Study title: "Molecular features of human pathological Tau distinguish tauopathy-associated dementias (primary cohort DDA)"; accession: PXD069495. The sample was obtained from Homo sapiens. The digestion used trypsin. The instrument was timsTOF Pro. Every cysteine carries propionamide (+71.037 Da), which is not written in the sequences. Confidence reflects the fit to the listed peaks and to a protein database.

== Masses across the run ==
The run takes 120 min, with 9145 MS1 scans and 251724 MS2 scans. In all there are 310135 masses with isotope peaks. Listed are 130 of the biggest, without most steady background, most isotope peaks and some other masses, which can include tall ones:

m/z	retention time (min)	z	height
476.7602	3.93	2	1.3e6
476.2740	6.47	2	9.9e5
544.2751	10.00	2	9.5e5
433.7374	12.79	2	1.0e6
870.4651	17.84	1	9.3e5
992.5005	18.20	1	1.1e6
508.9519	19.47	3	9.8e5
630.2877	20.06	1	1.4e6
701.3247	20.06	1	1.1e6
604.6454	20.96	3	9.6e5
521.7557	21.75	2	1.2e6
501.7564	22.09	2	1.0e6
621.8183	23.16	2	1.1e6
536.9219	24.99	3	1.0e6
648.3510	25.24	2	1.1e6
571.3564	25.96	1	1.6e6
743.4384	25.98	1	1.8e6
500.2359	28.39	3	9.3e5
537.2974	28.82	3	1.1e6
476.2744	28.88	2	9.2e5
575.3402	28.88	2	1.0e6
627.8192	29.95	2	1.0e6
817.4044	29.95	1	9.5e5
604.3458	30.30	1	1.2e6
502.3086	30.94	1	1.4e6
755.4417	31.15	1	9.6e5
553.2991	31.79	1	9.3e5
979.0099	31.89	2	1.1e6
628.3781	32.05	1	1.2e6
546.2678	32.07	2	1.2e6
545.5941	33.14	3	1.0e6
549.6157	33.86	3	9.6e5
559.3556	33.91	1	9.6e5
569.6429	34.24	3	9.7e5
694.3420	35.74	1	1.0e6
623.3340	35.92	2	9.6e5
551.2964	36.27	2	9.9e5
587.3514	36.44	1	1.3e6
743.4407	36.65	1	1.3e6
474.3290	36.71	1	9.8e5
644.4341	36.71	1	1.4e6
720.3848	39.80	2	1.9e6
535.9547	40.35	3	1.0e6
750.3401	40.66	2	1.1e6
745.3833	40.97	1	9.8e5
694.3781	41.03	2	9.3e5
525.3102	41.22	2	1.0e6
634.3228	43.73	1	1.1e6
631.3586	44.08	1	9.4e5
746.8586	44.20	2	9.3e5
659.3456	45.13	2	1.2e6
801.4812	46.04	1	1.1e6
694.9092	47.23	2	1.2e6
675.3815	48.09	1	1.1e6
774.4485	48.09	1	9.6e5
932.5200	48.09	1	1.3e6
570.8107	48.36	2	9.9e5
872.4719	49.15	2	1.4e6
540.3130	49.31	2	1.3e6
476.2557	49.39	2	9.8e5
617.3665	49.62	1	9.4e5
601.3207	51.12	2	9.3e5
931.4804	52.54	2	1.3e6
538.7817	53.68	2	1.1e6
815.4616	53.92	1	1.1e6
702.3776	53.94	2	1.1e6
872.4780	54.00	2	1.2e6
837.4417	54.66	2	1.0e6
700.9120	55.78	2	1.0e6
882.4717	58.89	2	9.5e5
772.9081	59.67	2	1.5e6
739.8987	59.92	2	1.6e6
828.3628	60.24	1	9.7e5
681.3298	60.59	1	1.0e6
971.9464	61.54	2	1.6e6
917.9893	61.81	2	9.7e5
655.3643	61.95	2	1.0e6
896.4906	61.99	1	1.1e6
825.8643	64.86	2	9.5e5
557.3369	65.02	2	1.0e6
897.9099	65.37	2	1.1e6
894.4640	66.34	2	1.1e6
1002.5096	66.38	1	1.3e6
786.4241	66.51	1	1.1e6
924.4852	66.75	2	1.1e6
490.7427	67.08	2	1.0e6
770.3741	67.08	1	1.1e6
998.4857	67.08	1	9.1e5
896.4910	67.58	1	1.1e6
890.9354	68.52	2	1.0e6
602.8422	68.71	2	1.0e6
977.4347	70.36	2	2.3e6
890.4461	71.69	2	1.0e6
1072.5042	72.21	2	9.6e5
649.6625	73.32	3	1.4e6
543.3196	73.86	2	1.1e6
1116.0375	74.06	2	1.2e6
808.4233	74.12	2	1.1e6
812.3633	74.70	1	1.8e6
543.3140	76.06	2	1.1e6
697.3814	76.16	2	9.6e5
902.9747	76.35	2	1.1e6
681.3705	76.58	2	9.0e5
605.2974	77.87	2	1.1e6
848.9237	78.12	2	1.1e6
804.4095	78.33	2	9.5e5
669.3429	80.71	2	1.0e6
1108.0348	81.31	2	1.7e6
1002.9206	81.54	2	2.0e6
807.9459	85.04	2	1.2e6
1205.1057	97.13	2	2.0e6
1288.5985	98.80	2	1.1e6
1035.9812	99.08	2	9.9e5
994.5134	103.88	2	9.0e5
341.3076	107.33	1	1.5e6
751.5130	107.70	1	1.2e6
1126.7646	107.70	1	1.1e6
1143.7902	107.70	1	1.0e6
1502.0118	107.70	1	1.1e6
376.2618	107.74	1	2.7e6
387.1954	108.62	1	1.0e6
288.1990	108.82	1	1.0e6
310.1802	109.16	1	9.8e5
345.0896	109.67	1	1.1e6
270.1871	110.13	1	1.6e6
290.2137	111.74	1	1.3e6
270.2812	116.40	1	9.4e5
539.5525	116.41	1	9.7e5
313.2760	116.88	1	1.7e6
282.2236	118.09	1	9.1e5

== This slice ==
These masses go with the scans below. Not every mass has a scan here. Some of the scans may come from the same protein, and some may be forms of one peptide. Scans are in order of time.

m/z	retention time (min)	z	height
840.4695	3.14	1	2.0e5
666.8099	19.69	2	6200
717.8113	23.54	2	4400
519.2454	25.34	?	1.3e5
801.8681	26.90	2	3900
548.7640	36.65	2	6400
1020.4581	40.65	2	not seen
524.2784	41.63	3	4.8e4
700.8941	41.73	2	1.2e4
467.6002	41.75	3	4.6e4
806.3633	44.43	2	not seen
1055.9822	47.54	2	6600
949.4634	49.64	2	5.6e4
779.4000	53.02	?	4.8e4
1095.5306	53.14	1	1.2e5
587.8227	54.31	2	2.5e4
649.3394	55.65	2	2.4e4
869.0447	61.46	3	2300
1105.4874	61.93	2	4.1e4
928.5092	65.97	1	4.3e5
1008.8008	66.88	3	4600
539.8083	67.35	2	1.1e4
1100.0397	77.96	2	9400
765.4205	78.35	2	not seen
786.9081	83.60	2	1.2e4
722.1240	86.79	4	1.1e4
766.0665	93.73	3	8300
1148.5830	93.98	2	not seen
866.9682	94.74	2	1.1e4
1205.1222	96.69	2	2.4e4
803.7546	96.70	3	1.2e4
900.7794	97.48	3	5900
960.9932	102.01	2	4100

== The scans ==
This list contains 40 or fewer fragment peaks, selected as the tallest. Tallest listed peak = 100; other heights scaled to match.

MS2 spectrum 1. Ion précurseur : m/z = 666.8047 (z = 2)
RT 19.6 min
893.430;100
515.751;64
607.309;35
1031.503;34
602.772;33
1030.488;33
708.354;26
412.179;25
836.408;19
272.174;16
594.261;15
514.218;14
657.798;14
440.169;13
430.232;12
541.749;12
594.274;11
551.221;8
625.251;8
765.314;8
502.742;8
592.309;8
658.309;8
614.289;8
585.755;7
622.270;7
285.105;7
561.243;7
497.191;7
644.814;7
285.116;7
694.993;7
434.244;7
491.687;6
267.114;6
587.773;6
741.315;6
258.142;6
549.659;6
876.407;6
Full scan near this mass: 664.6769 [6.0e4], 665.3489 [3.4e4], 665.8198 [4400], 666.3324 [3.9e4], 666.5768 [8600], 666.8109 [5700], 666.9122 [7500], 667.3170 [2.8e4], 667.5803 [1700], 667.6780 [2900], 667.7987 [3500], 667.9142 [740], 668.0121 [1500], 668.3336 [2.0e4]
Explained peaks: 893.430 = y8 | 515.751 = y9++ | 607.309 = y5 | 602.772 = y10++ | 1030.488 = y9 | 708.354 = y6 | 412.179 = a4 | 836.408 = y7 | 272.174 = y2 | 594.261 = y10-NH3++ | 657.798 = parent-H2O++ | 440.169 = b4 | 625.251 = b6 | 765.314 = b8-H2O | 285.105 = b3-H2O | 497.191 = b5 | 876.407 = y8-NH3
Putative peptide: GACHGQTGMFPR
Posterior probability: 0.99
From: Growth factor receptor-bound protein 2 (GRB2, P62993)

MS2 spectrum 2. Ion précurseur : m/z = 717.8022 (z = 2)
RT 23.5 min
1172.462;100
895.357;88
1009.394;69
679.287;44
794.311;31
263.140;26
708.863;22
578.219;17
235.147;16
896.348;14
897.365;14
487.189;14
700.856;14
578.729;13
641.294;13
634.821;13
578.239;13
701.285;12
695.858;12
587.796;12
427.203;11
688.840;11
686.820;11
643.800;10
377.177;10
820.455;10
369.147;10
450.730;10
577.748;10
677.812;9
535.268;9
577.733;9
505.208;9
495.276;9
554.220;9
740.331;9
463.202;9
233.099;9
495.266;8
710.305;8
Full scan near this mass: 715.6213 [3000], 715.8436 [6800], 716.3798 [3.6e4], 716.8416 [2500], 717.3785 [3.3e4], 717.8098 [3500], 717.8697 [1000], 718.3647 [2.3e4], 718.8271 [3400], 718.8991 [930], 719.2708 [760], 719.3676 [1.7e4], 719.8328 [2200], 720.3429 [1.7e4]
Explained peaks: 1172.462 = y9 | 895.357 = y7 | 1009.394 = y8 | 679.287 = y5 | 794.311 = y6 | 263.140 = b2 | 578.219 = y9-NH3++ | 235.147 = a2 | 641.294 = b5 | 578.239 = y4 | 577.733 = y9-H2O++ | 505.208 = y8++ | 463.202 = y3
Putative peptide: YVYNTDTDNCR
Posterior probability: 0.99
From: Golgi reassembly-stacking protein 2 (GORASP2, Q9H8Y8)

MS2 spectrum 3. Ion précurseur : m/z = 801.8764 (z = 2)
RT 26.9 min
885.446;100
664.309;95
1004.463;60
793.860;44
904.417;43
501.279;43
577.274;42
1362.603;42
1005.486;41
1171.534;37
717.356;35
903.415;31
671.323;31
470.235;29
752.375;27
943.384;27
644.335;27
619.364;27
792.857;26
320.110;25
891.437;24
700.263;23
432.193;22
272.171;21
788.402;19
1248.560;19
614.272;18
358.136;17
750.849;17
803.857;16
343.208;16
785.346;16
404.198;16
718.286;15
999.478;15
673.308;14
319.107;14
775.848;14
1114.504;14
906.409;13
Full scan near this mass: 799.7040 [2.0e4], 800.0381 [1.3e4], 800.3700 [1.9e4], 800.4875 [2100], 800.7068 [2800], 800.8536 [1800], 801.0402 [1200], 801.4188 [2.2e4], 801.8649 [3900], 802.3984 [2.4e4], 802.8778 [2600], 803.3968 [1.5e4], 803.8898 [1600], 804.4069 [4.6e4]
Explained peaks: 885.446 = y9 | 577.274 = y12-H2O++ | 1171.534 = y12 | 671.323 = y14++ | 644.335 = y6 | 792.857 = parent-H2O++ | 700.263 = b7-H2O | 432.193 = b4 | 272.171 = y2 | 788.402 = y8 | 343.208 = y3 | 404.198 = a4 | 718.286 = b7 | 999.478 = y10 | 319.107 = b3 | 1114.504 = y11
Putative peptide: CSGIGDNPGSETAAPR
Posterior probability: 0.90
From: Lipopolysaccharide-responsive and beige-like anchor protein (LRBA, P50851)

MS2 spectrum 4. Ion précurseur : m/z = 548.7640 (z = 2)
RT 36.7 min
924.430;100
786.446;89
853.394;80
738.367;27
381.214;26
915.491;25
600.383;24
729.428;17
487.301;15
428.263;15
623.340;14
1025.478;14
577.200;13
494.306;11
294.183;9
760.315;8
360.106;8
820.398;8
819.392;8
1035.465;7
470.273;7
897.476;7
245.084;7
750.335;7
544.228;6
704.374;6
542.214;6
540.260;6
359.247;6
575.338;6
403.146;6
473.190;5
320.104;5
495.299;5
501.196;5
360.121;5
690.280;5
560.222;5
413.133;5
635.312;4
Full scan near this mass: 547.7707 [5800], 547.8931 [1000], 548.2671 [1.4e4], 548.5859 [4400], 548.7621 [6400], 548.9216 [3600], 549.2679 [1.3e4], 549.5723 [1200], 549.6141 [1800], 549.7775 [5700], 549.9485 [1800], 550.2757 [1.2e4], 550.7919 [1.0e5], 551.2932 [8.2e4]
Explained peaks: 924.430 = y8 | 853.394 = y7 | 738.367 = y6 | 381.214 = y3 | 623.340 = y5 | 1025.478 = y9 | 294.183 = y2 | 360.106 = internal DDE | 403.146 = internal TADD | 473.190 = internal DDEL
Putative peptide: ATADDELSFK
Posterior probability: 0.99
From: Growth factor receptor-bound protein 2 (GRB2, P62993)

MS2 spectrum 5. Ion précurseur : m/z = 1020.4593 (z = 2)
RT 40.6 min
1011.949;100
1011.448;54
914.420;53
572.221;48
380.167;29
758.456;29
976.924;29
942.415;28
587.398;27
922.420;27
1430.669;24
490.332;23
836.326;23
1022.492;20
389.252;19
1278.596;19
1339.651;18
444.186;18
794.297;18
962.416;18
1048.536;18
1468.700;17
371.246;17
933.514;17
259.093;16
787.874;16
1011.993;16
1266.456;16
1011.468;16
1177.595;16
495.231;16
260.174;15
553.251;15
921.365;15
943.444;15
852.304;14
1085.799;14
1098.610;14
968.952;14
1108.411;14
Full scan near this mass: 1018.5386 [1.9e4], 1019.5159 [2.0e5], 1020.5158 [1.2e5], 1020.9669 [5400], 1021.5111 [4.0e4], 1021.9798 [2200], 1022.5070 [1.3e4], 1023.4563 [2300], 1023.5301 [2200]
Explained peaks: 1011.949 = parent-NH3++ | 1011.448 = parent-H2O++ | 914.420 = y16++ | 572.221 = b5 | 758.456 = y7 | 389.252 = y3 | 1339.651 = y12 | 1468.700 = y13 | 259.093 = internal EE | 1108.411 = b9
Putative peptide: PDTEEEYEDSSGNVVNKK
Posterior probability: 0.90
From: Splicing factor 3A subunit 3 (SF3A3, Q12874)

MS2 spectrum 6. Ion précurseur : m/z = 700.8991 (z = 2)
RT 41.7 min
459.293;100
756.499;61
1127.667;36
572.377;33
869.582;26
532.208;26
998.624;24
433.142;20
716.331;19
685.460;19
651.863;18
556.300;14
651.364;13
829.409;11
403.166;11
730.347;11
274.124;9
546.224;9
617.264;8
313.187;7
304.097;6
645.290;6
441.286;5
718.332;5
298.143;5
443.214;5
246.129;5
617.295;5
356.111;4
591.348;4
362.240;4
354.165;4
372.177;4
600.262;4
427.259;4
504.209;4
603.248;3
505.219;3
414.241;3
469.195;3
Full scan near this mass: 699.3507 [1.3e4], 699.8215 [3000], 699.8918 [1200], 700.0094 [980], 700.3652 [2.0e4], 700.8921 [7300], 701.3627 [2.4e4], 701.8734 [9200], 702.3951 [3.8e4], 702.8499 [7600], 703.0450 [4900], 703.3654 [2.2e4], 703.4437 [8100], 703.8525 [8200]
Explained peaks: 459.293 = y4 | 756.499 = y7 | 1127.667 = y10 | 572.377 = y5 | 869.582 = y8 | 532.208 = b4 | 998.624 = y9 | 433.142 = internal CEE | 716.331 = b6 | 685.460 = y6 | 651.863 = y11++ isotope | 651.364 = y11++ | 829.409 = b7 | 403.166 = b3 | 274.124 = b2 | 546.224 = internal CEEI | 313.187 = internal PSK | 304.097 = internal CE | 645.290 = b5 | 441.286 = y4-H2O | 443.214 = internal EEIA | 246.129 = a2 | 617.295 = a5 | 362.240 = y3 | 354.165 = internal EEI-H2O | 372.177 = internal EEI | 427.259 = internal EIAI | 504.209 = a4
Putative peptide: VCEEIAIIPSKK
Posterior probability: 0.99
From: Small ribosomal subunit protein eS17 (RPS17, P08708)

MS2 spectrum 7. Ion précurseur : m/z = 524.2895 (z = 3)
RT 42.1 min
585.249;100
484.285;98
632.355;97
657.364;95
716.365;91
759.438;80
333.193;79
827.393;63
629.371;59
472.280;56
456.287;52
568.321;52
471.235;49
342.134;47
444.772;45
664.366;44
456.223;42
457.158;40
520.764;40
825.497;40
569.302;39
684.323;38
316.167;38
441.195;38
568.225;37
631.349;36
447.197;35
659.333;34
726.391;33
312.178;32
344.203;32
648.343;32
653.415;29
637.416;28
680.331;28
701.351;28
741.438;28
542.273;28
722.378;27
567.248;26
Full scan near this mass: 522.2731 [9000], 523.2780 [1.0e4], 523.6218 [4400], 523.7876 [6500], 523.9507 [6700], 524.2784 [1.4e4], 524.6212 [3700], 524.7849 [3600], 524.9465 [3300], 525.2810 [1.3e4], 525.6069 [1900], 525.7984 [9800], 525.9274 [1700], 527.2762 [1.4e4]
Explained peaks: 585.249 = b5 | 759.438 = y6 | 333.193 = y2 | 471.235 = b8++ | 664.366 = y11++ | 457.158 = internal DPED | 520.764 = b9++ | 684.323 = b6 | 316.167 = y2-NH3 | 441.195 = internal PEDV | 568.225 = b5-NH3 | 741.438 = y6-H2O | 567.248 = b5-H2O
Putative peptide: KDPEDVKEVVVWK
Posterior probability: 0.99
From: Sorting nexin-15 (SNX15, Q9NRS6)

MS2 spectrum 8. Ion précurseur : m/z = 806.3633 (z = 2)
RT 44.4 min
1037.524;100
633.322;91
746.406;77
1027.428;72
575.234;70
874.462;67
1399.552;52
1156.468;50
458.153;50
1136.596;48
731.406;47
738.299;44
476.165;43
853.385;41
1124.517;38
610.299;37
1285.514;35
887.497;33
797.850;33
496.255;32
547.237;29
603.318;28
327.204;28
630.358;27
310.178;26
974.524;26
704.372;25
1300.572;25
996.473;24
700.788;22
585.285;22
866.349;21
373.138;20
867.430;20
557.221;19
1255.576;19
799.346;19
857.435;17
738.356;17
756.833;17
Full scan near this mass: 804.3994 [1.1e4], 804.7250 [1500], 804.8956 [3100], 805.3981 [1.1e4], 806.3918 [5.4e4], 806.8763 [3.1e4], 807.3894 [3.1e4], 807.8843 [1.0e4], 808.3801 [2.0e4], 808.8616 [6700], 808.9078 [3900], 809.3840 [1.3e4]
Explained peaks: 1027.428 = y7 | 1399.552 = y10 | 1156.468 = y8 | 853.385 = y6 | 610.299 = y4 | 1285.514 = y9 | 797.850 = parent-NH3++ | 496.255 = y3 | 327.204 = b3 | 310.178 = y2 | 585.285 = b5 | 373.138 = internal NEE | 738.356 = y5 | 756.833 = y11++
Putative peptide: VLNEECDQNWYK
Posterior probability: 0.99
From: Growth factor receptor-bound protein 2 (GRB2, P62993)
Likely also present: SGDSEVYQLGDVSQK (2+), giving 476.165 = b5 | 575.234 = b6 | 633.322 = y6 | 738.299 = b7 | 746.406 = y7 | 866.349 = b8 | 874.462 = y8 | 1037.524 = y9 | 1136.596 = y10

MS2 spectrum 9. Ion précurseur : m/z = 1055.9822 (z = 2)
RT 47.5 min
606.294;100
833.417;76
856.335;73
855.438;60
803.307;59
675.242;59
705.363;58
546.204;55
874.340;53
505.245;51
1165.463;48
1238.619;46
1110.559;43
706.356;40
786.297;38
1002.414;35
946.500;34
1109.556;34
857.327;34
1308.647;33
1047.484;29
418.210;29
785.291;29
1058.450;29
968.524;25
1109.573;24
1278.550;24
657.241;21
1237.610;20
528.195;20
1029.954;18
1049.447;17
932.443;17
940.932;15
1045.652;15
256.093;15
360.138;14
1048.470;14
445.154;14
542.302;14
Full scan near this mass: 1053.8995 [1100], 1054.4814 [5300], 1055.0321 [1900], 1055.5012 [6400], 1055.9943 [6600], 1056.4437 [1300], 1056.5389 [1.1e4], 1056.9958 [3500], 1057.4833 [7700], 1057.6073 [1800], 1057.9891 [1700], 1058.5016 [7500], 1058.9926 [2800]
Explained peaks: 606.294 = y5 | 833.417 = y7 | 856.335 = b8-H2O | 803.307 = b7 | 675.242 = b6 | 705.363 = y6 | 546.204 = b5 | 874.340 = b8 | 505.245 = y4 | 1165.463 = b10 | 1002.414 = b9 | 946.500 = y8 | 857.327 = b8-NH3 | 1308.647 = y11 | 1047.484 = parent-NH3++ | 418.210 = y3 | 785.291 = b7-H2O | 1109.573 = y9 | 1278.550 = b11 | 657.241 = b6-H2O | 1237.610 = y10 | 528.195 = b5-H2O | 932.443 = y16-NH3++ | 940.932 = y16++ | 360.138 = b3 | 445.154 = internal EGEE
Putative peptide: ETEGEEQAQYLQVTSCPK
Posterior probability: 0.99
From: Potassium voltage-gated channel subfamily A member 2 (KCNA2, P16389)

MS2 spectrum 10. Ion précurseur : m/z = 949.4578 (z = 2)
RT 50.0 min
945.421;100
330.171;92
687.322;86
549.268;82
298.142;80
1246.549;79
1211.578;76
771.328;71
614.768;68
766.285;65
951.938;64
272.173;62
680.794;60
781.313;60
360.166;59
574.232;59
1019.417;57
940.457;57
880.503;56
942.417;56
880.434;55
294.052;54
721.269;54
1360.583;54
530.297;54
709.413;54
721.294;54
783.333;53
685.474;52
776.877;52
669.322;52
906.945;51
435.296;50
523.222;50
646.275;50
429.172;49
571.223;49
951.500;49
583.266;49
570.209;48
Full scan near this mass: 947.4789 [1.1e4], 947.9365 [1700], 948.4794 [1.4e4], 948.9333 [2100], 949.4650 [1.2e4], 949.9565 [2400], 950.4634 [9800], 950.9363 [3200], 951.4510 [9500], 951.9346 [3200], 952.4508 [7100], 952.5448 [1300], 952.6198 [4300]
Explained peaks: 330.171 = b3 | 687.322 = b6 | 1211.578 = y10 | 940.457 = parent-H2O++ | 880.503 = y7 | 669.322 = b6-H2O
Putative peptide: SEILDESEDYRDTVVK
Posterior probability: 0.60
Could also be: other, 0.40
From: Metal transporter CNNM3 (CNNM3, Q8NE01), if the peptide is right

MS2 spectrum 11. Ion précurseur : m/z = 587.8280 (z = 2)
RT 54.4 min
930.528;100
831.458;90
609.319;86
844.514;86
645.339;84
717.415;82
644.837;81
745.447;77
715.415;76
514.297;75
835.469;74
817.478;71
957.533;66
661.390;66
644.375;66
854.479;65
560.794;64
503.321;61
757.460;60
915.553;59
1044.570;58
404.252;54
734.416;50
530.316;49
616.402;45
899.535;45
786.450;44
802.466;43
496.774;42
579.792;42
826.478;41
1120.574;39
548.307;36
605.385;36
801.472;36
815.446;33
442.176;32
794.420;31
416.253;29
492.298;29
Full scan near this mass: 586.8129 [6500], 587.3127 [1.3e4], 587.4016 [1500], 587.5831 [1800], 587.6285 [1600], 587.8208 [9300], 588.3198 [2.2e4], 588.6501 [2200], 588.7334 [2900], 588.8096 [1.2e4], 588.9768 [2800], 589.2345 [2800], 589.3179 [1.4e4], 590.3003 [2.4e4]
Explained peaks: 930.528 = y9 | 831.458 = y8 | 717.415 = y7 | 514.297 = y10++
Putative peptide: FPVNSDVGVLK
Posterior probability: 0.85
Could also be: other, 0.15
From: Coatomer subunit delta (ARCN1, P48444)

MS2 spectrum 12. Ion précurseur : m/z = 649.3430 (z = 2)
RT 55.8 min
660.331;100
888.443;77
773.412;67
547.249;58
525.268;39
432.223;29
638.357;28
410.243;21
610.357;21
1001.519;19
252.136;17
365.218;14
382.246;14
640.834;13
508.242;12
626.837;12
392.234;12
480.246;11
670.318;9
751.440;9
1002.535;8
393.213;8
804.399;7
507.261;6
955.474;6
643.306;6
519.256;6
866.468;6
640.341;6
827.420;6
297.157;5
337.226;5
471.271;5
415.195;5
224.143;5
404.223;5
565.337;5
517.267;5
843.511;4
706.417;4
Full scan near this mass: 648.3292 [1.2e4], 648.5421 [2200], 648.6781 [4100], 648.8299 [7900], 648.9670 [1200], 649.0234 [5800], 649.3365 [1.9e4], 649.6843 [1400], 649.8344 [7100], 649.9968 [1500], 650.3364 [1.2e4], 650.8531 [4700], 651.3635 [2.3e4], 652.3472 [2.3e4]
Explained peaks: 660.331 = y5 | 888.443 = y7 | 773.412 = y6 | 547.249 = y4 | 525.268 = b5 | 432.223 = y3 | 638.357 = b6 | 410.243 = b4 | 610.357 = a6 | 1001.519 = y8 | 382.246 = a4 | 640.834 = parent-NH3++ | 508.242 = b5-NH3 | 392.234 = b4-H2O | 751.440 = b7 | 393.213 = b4-NH3 | 507.261 = b5-H2O | 643.306 = y5-NH3 | 866.468 = b8 | 640.341 = parent-H2O++ | 297.157 = b3 | 415.195 = y3-NH3
Putative peptide: AQPLDLLS[Formyl]EQR
Posterior probability: 0.45
Could also be: AQLPDLLS[Formyl]EQR, 0.30; other, 0.25

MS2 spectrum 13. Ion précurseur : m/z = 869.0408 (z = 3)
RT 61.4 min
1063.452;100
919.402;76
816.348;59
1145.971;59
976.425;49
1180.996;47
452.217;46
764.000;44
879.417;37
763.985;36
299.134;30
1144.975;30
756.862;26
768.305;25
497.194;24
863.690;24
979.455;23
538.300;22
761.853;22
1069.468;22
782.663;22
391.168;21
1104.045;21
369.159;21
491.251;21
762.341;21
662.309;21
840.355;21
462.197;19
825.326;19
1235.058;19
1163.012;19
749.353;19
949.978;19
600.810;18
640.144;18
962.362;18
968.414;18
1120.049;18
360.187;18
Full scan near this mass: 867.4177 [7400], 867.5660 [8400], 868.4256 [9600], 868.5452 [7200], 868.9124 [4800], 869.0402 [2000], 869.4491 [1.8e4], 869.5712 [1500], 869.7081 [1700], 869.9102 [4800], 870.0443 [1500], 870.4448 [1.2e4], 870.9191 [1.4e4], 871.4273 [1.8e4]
Explained peaks: 1063.452 = y17++ | 919.402 = y15++ | 816.348 = y20+++ | 976.425 = y16++ | 299.134 = b4-H2O | 1144.975 = y18++ | 768.305 = b7 | 538.300 = y4 | 761.853 = y12++ | 462.197 = b5-H2O
Putative peptide: SASAYCNPSMQAEMHMEQSLYR
Posterior probability: 0.90
From: Sickle tail protein homolog (KIAA1217, Q5T5P2)

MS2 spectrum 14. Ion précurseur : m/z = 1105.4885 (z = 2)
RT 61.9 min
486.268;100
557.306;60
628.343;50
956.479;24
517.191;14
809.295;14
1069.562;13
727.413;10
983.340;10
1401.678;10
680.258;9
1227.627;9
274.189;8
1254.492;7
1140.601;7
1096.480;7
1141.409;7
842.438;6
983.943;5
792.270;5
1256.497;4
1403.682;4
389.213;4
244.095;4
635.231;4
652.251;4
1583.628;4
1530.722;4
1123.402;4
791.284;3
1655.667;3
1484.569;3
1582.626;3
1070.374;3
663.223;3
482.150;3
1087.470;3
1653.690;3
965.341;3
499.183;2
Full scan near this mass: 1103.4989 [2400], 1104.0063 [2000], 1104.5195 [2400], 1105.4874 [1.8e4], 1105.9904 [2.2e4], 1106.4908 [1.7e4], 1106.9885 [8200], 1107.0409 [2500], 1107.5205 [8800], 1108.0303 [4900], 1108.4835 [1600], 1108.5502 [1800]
Explained peaks: 486.268 = y4 | 557.306 = y5 | 628.343 = y6 | 956.479 = y9 | 517.191 = b5 | 809.295 = b7 | 1069.562 = y10 | 727.413 = y7 | 983.340 = b8 | 1401.678 = y13 | 680.258 = b6 | 1227.627 = y12 | 274.189 = y2 | 1254.492 = b11 | 1140.601 = y11 | 1096.480 = parent-H2O++ | 1141.409 = b10 | 842.438 = y8 | 983.943 = y18++ | 792.270 = b7-NH3 | 389.213 = y3 | 244.095 = b2 | 1583.628 = b14 isotope | 1530.722 = y14 | 1123.402 = b10-H2O | 791.284 = b7-H2O | 1582.626 = b14 | 1070.374 = b9 | 663.223 = b6-NH3 | 1653.690 = b15 | 965.341 = b8-H2O | 499.183 = b5-H2O
Putative peptide: DQSGEYECSALNDVAAPDVR
Posterior probability: 0.99
From: Opioid-binding protein/cell adhesion molecule (OPCML, Q14982)

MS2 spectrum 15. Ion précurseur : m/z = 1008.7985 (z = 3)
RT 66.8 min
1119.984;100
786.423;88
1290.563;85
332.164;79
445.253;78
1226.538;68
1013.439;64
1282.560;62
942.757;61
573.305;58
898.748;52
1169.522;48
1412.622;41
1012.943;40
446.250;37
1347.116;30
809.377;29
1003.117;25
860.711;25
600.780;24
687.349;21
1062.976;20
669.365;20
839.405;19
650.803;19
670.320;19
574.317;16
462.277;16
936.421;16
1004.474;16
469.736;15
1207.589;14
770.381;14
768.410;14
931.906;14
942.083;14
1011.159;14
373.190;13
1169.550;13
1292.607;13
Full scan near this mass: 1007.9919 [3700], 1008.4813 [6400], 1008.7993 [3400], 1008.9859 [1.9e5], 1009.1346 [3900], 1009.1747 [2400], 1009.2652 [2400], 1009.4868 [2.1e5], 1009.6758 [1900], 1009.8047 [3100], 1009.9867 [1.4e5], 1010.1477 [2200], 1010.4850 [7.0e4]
Explained peaks: 1119.984 = y19++ | 786.423 = b7 | 1290.563 = y22++ | 332.164 = b3 | 445.253 = b4 | 1226.538 = y21++ | 1013.439 = y17++ isotope | 1282.560 = y11-H2O | 573.305 = b5 | 1169.522 = y20++ | 1412.622 = y24++ | 1012.943 = y17++ | 1347.116 = y23++ | 809.377 = y14++ | 1003.117 = parent-NH3+++ | 687.349 = b6 | 839.405 = y7 | 650.803 = y11++ | 670.320 = b6-NH3 | 469.736 = y8++ | 768.410 = b7-H2O | 373.190 = internal MIQ
Putative peptide: SIMIQNVDVYDEGPYTCSVQTDNHPK
Posterior probability: 0.90
From: Opioid-binding protein/cell adhesion molecule (OPCML, Q14982)

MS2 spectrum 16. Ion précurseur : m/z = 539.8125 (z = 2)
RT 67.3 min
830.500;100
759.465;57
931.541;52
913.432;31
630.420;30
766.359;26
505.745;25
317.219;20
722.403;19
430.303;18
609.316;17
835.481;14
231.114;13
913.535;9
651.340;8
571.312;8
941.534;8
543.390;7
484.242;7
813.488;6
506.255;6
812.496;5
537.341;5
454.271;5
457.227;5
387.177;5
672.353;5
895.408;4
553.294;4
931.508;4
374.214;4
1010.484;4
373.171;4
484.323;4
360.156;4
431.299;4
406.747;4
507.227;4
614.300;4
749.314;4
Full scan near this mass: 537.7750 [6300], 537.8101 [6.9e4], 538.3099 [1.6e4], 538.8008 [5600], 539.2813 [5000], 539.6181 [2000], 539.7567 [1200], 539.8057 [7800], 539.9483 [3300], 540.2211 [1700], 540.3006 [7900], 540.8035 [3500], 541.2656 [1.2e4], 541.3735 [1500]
Explained peaks: 830.500 = y8 | 759.465 = y7 | 931.541 = y9 | 630.420 = y6 | 317.219 = y3 | 430.303 = y4 | 231.114 = b2-H2O | 913.535 = y9-H2O | 543.390 = y5 | 812.496 = y8-H2O | 406.747 = y8-H2O++
Putative peptide: FTAESLIGLK
Posterior probability: 0.99
From: Coatomer subunit delta (ARCN1, P48444)

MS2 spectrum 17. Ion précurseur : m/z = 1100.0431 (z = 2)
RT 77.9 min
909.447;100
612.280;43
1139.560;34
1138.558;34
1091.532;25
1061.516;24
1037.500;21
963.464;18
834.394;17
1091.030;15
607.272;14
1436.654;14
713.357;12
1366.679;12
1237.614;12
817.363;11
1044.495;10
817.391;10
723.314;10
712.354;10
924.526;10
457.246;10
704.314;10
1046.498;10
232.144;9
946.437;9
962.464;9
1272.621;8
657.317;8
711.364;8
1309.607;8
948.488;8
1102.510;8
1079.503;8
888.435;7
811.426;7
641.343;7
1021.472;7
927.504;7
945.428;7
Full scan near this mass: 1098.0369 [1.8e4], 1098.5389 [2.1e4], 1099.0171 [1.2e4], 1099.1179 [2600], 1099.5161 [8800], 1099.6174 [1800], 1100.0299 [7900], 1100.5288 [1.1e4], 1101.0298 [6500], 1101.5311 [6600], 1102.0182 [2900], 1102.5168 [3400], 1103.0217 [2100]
Explained peaks: 909.447 = y8 | 612.280 = y5 | 1139.560 = y10 isotope | 1138.558 = y10 | 1091.532 = parent-NH3++ | 1061.516 = b10 | 1037.500 = y9 | 834.394 = b8 | 1091.030 = parent-H2O++ | 607.272 = b6 | 1237.614 = y11 | 817.363 = b8-NH3 | 1044.495 = b10-NH3 | 962.464 = b9 | 1272.621 = b12-H2O | 945.428 = b9-NH3
Putative peptide: DFGSLSNLQVTQPTVGM[Oxidation]NFK
Posterior probability: 0.90
From: Small ribosomal subunit protein eS17 (RPS17, P08708)

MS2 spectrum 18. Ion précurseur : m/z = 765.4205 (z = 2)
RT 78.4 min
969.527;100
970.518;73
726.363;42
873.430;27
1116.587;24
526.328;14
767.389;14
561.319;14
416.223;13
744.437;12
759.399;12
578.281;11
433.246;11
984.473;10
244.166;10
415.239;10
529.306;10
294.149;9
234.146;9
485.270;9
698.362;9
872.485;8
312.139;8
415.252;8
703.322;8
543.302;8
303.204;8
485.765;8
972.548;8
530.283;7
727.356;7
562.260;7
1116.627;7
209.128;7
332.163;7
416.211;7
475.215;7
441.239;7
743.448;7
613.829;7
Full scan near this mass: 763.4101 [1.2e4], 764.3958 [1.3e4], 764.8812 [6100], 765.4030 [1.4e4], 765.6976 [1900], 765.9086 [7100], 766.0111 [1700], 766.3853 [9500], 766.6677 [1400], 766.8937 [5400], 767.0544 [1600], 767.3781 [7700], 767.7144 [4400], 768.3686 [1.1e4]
Explained peaks: 969.527 = y9 | 1116.587 = y10 | 244.166 = y2 | 529.306 = y5 | 485.270 = y9++ | 872.485 = y8 | 543.302 = b5-H2O | 416.211 = y4 | 613.829 = y11-H2O++
Putative peptide: TLAQFPETLLGDPK
Posterior probability: 0.90
From: Potassium voltage-gated channel subfamily A member 2 (KCNA2, P16389)

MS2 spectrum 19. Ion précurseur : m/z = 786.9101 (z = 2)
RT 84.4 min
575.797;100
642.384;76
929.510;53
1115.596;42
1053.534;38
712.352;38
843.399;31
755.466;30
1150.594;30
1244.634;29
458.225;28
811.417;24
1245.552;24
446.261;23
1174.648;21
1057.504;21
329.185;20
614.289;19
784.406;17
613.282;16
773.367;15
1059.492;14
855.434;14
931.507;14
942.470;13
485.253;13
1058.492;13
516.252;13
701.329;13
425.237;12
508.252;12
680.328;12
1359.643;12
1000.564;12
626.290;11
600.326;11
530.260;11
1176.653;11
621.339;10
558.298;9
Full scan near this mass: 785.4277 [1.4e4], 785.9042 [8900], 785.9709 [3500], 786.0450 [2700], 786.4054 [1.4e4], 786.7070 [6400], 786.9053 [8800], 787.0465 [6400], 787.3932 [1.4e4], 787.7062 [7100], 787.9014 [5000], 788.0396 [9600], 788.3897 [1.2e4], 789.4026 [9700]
Explained peaks: 642.384 = y6 | 929.510 = y8 | 1115.596 = y9 | 755.466 = y7 | 1244.634 = y10 | 458.225 = b4 | 446.261 = y4 | 329.185 = b3 | 425.237 = internal PVID | 626.290 = b5-H2O | 530.260 = internal TLEW | 558.298 = y9++
Putative peptide: NTLEWCLPVIDAK
Posterior probability: 0.99
From: Coatomer subunit delta (ARCN1, P48444)
Likely also present: IVIGMDVAASEFYR (2+), giving 485.253 = y3 | 701.329 = y5 | 843.399 = y7 | 942.470 = y8 | 1245.552 = y11

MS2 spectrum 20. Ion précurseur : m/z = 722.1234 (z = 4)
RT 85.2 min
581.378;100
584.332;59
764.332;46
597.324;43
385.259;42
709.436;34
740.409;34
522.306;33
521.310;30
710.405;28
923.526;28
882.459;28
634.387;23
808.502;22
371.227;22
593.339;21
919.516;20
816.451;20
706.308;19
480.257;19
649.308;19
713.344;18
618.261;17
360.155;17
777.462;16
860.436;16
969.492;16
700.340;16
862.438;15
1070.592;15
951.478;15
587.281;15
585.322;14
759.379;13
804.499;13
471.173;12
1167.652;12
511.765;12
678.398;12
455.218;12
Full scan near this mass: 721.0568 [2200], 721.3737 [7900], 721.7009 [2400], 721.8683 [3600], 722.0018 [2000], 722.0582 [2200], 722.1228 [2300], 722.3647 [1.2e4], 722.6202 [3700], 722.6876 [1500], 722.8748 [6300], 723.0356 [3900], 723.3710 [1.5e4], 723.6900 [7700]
Explained peaks: 597.324 = b5 | 521.310 = y4 | 710.405 = b6 | 882.459 = b8 | 634.387 = y5 | 371.227 = b3 | 713.344 = b21+++ | 360.155 = internal STNG | 969.492 = b9 | 951.478 = b9-H2O | 804.499 = y7 | 511.765 = b10-H2O++ | 455.218 = internal PELD
Putative peptide: KIEPELDGSAQVTSHDASTNGLINFIK isolated at M+1
Posterior probability: 0.90
From: Glucose-6-phosphate isomerase (GPI, P06744)

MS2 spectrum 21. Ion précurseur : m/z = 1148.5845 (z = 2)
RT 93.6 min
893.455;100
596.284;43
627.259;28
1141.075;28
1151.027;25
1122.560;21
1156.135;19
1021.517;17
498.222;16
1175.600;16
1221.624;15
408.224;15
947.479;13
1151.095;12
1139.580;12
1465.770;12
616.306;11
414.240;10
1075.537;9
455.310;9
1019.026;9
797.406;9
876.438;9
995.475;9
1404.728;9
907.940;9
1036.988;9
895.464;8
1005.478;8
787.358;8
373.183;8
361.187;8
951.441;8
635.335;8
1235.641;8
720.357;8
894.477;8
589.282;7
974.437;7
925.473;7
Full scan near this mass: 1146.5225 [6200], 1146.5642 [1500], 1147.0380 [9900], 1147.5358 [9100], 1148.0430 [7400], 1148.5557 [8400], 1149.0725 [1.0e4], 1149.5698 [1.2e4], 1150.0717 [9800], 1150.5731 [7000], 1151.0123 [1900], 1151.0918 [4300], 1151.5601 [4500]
Explained peaks: 893.455 = y8 | 596.284 = y5 | 1122.560 = y10 | 1021.517 = y9 | 1221.624 = y11 | 408.224 = y3 | 947.479 = b9 | 1139.580 = parent-H2O++ | 1075.537 = b10 | 876.438 = y8-NH3 | 720.357 = b7
Putative peptide: LDFGSLSNLQVTQPTVGMNFK
Posterior probability: 0.90
From: Small ribosomal subunit protein eS17 (RPS17, P08708)

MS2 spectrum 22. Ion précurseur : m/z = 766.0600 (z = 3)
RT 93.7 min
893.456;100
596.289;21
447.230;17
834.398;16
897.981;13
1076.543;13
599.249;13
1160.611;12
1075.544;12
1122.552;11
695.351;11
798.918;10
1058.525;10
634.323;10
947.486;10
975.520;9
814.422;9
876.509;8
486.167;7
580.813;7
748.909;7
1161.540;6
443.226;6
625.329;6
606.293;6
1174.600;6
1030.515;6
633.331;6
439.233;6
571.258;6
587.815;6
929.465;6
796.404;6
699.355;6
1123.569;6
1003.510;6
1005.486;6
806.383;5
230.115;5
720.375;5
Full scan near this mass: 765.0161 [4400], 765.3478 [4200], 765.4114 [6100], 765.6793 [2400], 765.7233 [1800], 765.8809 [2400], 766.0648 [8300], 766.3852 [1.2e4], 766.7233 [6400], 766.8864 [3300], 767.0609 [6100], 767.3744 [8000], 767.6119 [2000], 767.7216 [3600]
Same neutral mass as scan 21, in a different charge state and at about the same time. Recurring here: scan 21's b9, b10, y5, y8 and y10.
Explained peaks: 893.456 = y8 | 596.289 = y5 | 447.230 = y8++ | 834.398 = b8 | 1076.543 = b10 isotope | 1075.544 = b10 | 1122.552 = y10 | 695.351 = y6 | 1058.525 = b10-NH3 | 947.486 = b9 | 443.226 = internal SNLQ | 1174.600 = b11 | 633.331 = b6 | 929.465 = b9-H2O | 796.404 = y7 | 1003.510 = y9-H2O | 230.115 = internal TQ
Putative peptide: LDFGSLSNLQVTQPTVGMNFK
Posterior probability: 0.90
From: Small ribosomal subunit protein eS17 (RPS17, P08708)

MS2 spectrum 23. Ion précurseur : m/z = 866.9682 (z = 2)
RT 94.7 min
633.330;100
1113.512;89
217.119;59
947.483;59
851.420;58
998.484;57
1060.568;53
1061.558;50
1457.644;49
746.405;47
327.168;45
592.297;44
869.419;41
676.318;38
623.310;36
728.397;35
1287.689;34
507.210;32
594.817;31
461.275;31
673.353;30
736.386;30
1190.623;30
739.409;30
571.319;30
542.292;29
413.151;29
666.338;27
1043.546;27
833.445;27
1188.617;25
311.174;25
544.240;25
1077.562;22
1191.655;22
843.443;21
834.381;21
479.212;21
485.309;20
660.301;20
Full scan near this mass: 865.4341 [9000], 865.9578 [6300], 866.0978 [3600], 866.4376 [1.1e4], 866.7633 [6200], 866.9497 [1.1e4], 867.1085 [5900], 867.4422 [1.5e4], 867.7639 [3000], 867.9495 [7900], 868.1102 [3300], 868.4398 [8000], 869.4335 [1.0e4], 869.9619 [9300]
Explained peaks: 633.330 = b6 | 217.119 = y2 | 947.483 = b9 | 1060.568 = b10 | 746.405 = b7 | 327.168 = y3-H2O | 728.397 = b7-H2O | 1287.689 = b12 | 673.353 = y6 | 1043.546 = b10-NH3 | 833.445 = b8 | 1188.617 = b11
Putative peptide: LLDFGSLSNLQVTQPT
Posterior probability: 0.99
From: Small ribosomal subunit protein eS17 (RPS17, P08708)

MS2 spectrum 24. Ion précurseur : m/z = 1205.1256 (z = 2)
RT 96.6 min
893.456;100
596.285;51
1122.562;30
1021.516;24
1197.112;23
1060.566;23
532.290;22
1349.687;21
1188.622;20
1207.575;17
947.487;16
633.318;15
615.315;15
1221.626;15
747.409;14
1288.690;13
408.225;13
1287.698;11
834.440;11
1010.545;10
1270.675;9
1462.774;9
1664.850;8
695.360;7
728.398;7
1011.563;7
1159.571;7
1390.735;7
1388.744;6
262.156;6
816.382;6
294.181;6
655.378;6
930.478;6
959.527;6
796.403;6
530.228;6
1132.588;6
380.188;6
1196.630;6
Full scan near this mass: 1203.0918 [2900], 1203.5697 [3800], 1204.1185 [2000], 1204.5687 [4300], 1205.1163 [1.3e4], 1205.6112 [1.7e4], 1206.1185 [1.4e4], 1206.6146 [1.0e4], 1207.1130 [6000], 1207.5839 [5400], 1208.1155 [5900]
Relative to scan 22, the neutral mass is about 113.08 Da heavier. Shared peaks include that scan's y5, y6, y7, y8 and y10. Shifted by that mass: scan 22's b8 to 947.487 (b9 here), b9 to 1060.566 (b10 here), b10 to 1188.622 (b11 here), b11 to 1287.698 (b12 here).
Explained peaks: 893.456 = y8 | 596.285 = y5 | 1122.562 = y10 | 1021.516 = y9 | 1060.566 = b10 | 1349.687 = y12 | 1188.622 = b11 | 947.487 = b9 | 633.318 = b6 | 615.315 = b6-H2O | 1221.626 = y11 | 408.225 = y3 | 1287.698 = b12 | 1270.675 = b12-NH3 | 1462.774 = y13 | 695.360 = y6 | 728.398 = b7-H2O | 1388.744 = b13 | 294.181 = y2 | 796.403 = y7
Putative peptide: LLDFGSLSNLQVTQPTVGMNFK
Posterior probability: 0.99
From: Small ribosomal subunit protein eS17 (RPS17, P08708)

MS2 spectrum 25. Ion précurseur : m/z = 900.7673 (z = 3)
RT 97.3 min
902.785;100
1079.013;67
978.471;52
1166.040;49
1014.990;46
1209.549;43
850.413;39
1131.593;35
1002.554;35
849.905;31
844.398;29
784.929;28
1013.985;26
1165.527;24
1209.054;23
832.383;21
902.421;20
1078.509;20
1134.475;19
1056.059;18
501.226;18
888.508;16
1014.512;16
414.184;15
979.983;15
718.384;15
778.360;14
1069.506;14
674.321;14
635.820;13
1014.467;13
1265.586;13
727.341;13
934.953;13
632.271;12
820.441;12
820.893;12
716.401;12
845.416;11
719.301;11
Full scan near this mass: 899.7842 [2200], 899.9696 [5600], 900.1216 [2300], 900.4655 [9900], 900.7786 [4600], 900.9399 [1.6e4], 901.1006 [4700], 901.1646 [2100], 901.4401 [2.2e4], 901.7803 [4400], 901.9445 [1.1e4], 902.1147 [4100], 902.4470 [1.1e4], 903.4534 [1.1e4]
Explained peaks: 978.471 = y16++ | 1209.549 = y20++ isotope | 850.413 = y13++ isotope | 849.905 = y13++ | 1013.985 = y17++ | 1165.527 = y19++ | 1209.054 = y20++ | 832.383 = b8 | 1078.509 = y18++ | 1069.506 = y18-H2O++ | 674.321 = b6 | 635.820 = y9++ | 1265.586 = y21++ | 727.341 = b7-H2O | 934.953 = y15++
Putative peptide: GILSCEASAVPMAEFQWFKEETR
Posterior probability: 0.90
From: Opioid-binding protein/cell adhesion molecule (OPCML, Q14982)

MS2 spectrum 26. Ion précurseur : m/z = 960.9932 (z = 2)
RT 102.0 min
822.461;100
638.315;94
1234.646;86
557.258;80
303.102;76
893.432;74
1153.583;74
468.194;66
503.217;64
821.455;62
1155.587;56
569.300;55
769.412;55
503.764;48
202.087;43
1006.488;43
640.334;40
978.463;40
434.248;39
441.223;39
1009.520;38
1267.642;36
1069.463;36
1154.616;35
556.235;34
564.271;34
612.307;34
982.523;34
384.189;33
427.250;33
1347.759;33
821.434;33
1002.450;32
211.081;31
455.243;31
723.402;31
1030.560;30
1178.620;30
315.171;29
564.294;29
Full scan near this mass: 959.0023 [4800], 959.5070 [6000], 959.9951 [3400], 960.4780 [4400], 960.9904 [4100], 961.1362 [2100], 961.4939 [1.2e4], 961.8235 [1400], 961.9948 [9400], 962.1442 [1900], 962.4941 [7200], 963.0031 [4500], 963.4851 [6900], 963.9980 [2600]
Explained peaks: 1234.646 = y11 | 303.102 = b2 | 503.217 = b4 | 821.455 = y7 | 556.235 = b5-H2O | 1030.560 = y9-H2O
Putative peptide: [Acetyl]-MELSAIGEQVFAVESIR
Posterior probability: 0.90
From: Chromobox protein homolog 7 (CBX7, O95931)

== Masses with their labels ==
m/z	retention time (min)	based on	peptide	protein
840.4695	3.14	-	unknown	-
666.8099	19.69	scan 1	GACHGQTGMFPR	GRB2
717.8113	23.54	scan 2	YVYNTDTDNCR	GORASP2
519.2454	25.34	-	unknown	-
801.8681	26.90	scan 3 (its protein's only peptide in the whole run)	CSGIGDNPGSETAAPR	LRBA (rests on one peptide)
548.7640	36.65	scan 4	ATADDELSFK	GRB2
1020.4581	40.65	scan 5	PDTEEEYEDSSGNVVNKK	SF3A3
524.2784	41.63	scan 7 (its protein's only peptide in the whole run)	KDPEDVKEVVVWK	SNX15 (rests on one peptide)
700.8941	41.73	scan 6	VCEEIAIIPSKK	RPS17
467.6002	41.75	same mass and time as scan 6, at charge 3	VCEEIAIIPSKK	RPS17
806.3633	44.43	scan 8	VLNEECDQNWYK	GRB2
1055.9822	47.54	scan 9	ETEGEEQAQYLQVTSCPK	KCNA2
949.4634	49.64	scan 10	SEILDESEDYRDTVVK (uncertain)	CNNM3, if the peptide is right
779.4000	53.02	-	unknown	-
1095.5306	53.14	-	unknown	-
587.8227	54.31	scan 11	FPVNSDVGVLK	ARCN1
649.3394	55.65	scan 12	AQPLDLLS[Formyl]EQR (only a guess)	-
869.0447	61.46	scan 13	SASAYCNPSMQAEMHMEQSLYR	KIAA1217
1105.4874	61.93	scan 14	DQSGEYECSALNDVAAPDVR	OPCML
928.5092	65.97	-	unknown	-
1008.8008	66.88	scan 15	SIMIQNVDVYDEGPYTCSVQTDNHPK	OPCML
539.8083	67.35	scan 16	FTAESLIGLK	ARCN1
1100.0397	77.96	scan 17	DFGSLSNLQVTQPTVGM[Oxidation]NFK	RPS17
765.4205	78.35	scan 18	TLAQFPETLLGDPK	KCNA2
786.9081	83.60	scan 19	NTLEWCLPVIDAK	ARCN1
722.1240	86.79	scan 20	KIEPELDGSAQVTSHDASTNGLINFIK isolated at M+1	GPI
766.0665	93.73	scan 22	LDFGSLSNLQVTQPTVGMNFK	RPS17
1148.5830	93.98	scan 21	LDFGSLSNLQVTQPTVGMNFK	RPS17
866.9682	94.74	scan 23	LLDFGSLSNLQVTQPT	RPS17
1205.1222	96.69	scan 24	LLDFGSLSNLQVTQPTVGMNFK	RPS17
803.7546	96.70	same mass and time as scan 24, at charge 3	LLDFGSLSNLQVTQPTVGMNFK	RPS17
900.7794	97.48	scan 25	GILSCEASAVPMAEFQWFKEETR	OPCML
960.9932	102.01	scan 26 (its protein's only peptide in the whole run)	[Acetyl]-MELSAIGEQVFAVESIR	CBX7 (rests on one peptide)

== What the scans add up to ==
- Scans 1, 4 and 8: 3 peptides of Growth factor receptor-bound protein 2 (GRB2, P62993). These scans cover residues 11-20, 27-38 and 196-207 of its 217 residues.
- Scans 6, 17, 21, 22, 23 and 24: 5 peptides of Small ribosomal subunit protein eS17 (RPS17, P08708). These scans cover residues 34-45 and 108-129 of its 135 residues.
- Scans 9 and 18: 2 peptides of Potassium voltage-gated channel subfamily A member 2 (KCNA2, P16389). These scans cover residues 50-63 and 420-437 of its 499 residues.
- Scans 11, 16 and 19: 3 peptides of Coatomer subunit delta (ARCN1, P48444). These scans cover residues 338-347, 353-363 and 436-448 of its 511 residues.
- Scans 14, 15 and 25: 3 peptides of Opioid-binding protein/cell adhesion molecule (OPCML, Q14982). These scans cover residues 99-124, 195-214 and 240-262 of its 345 residues.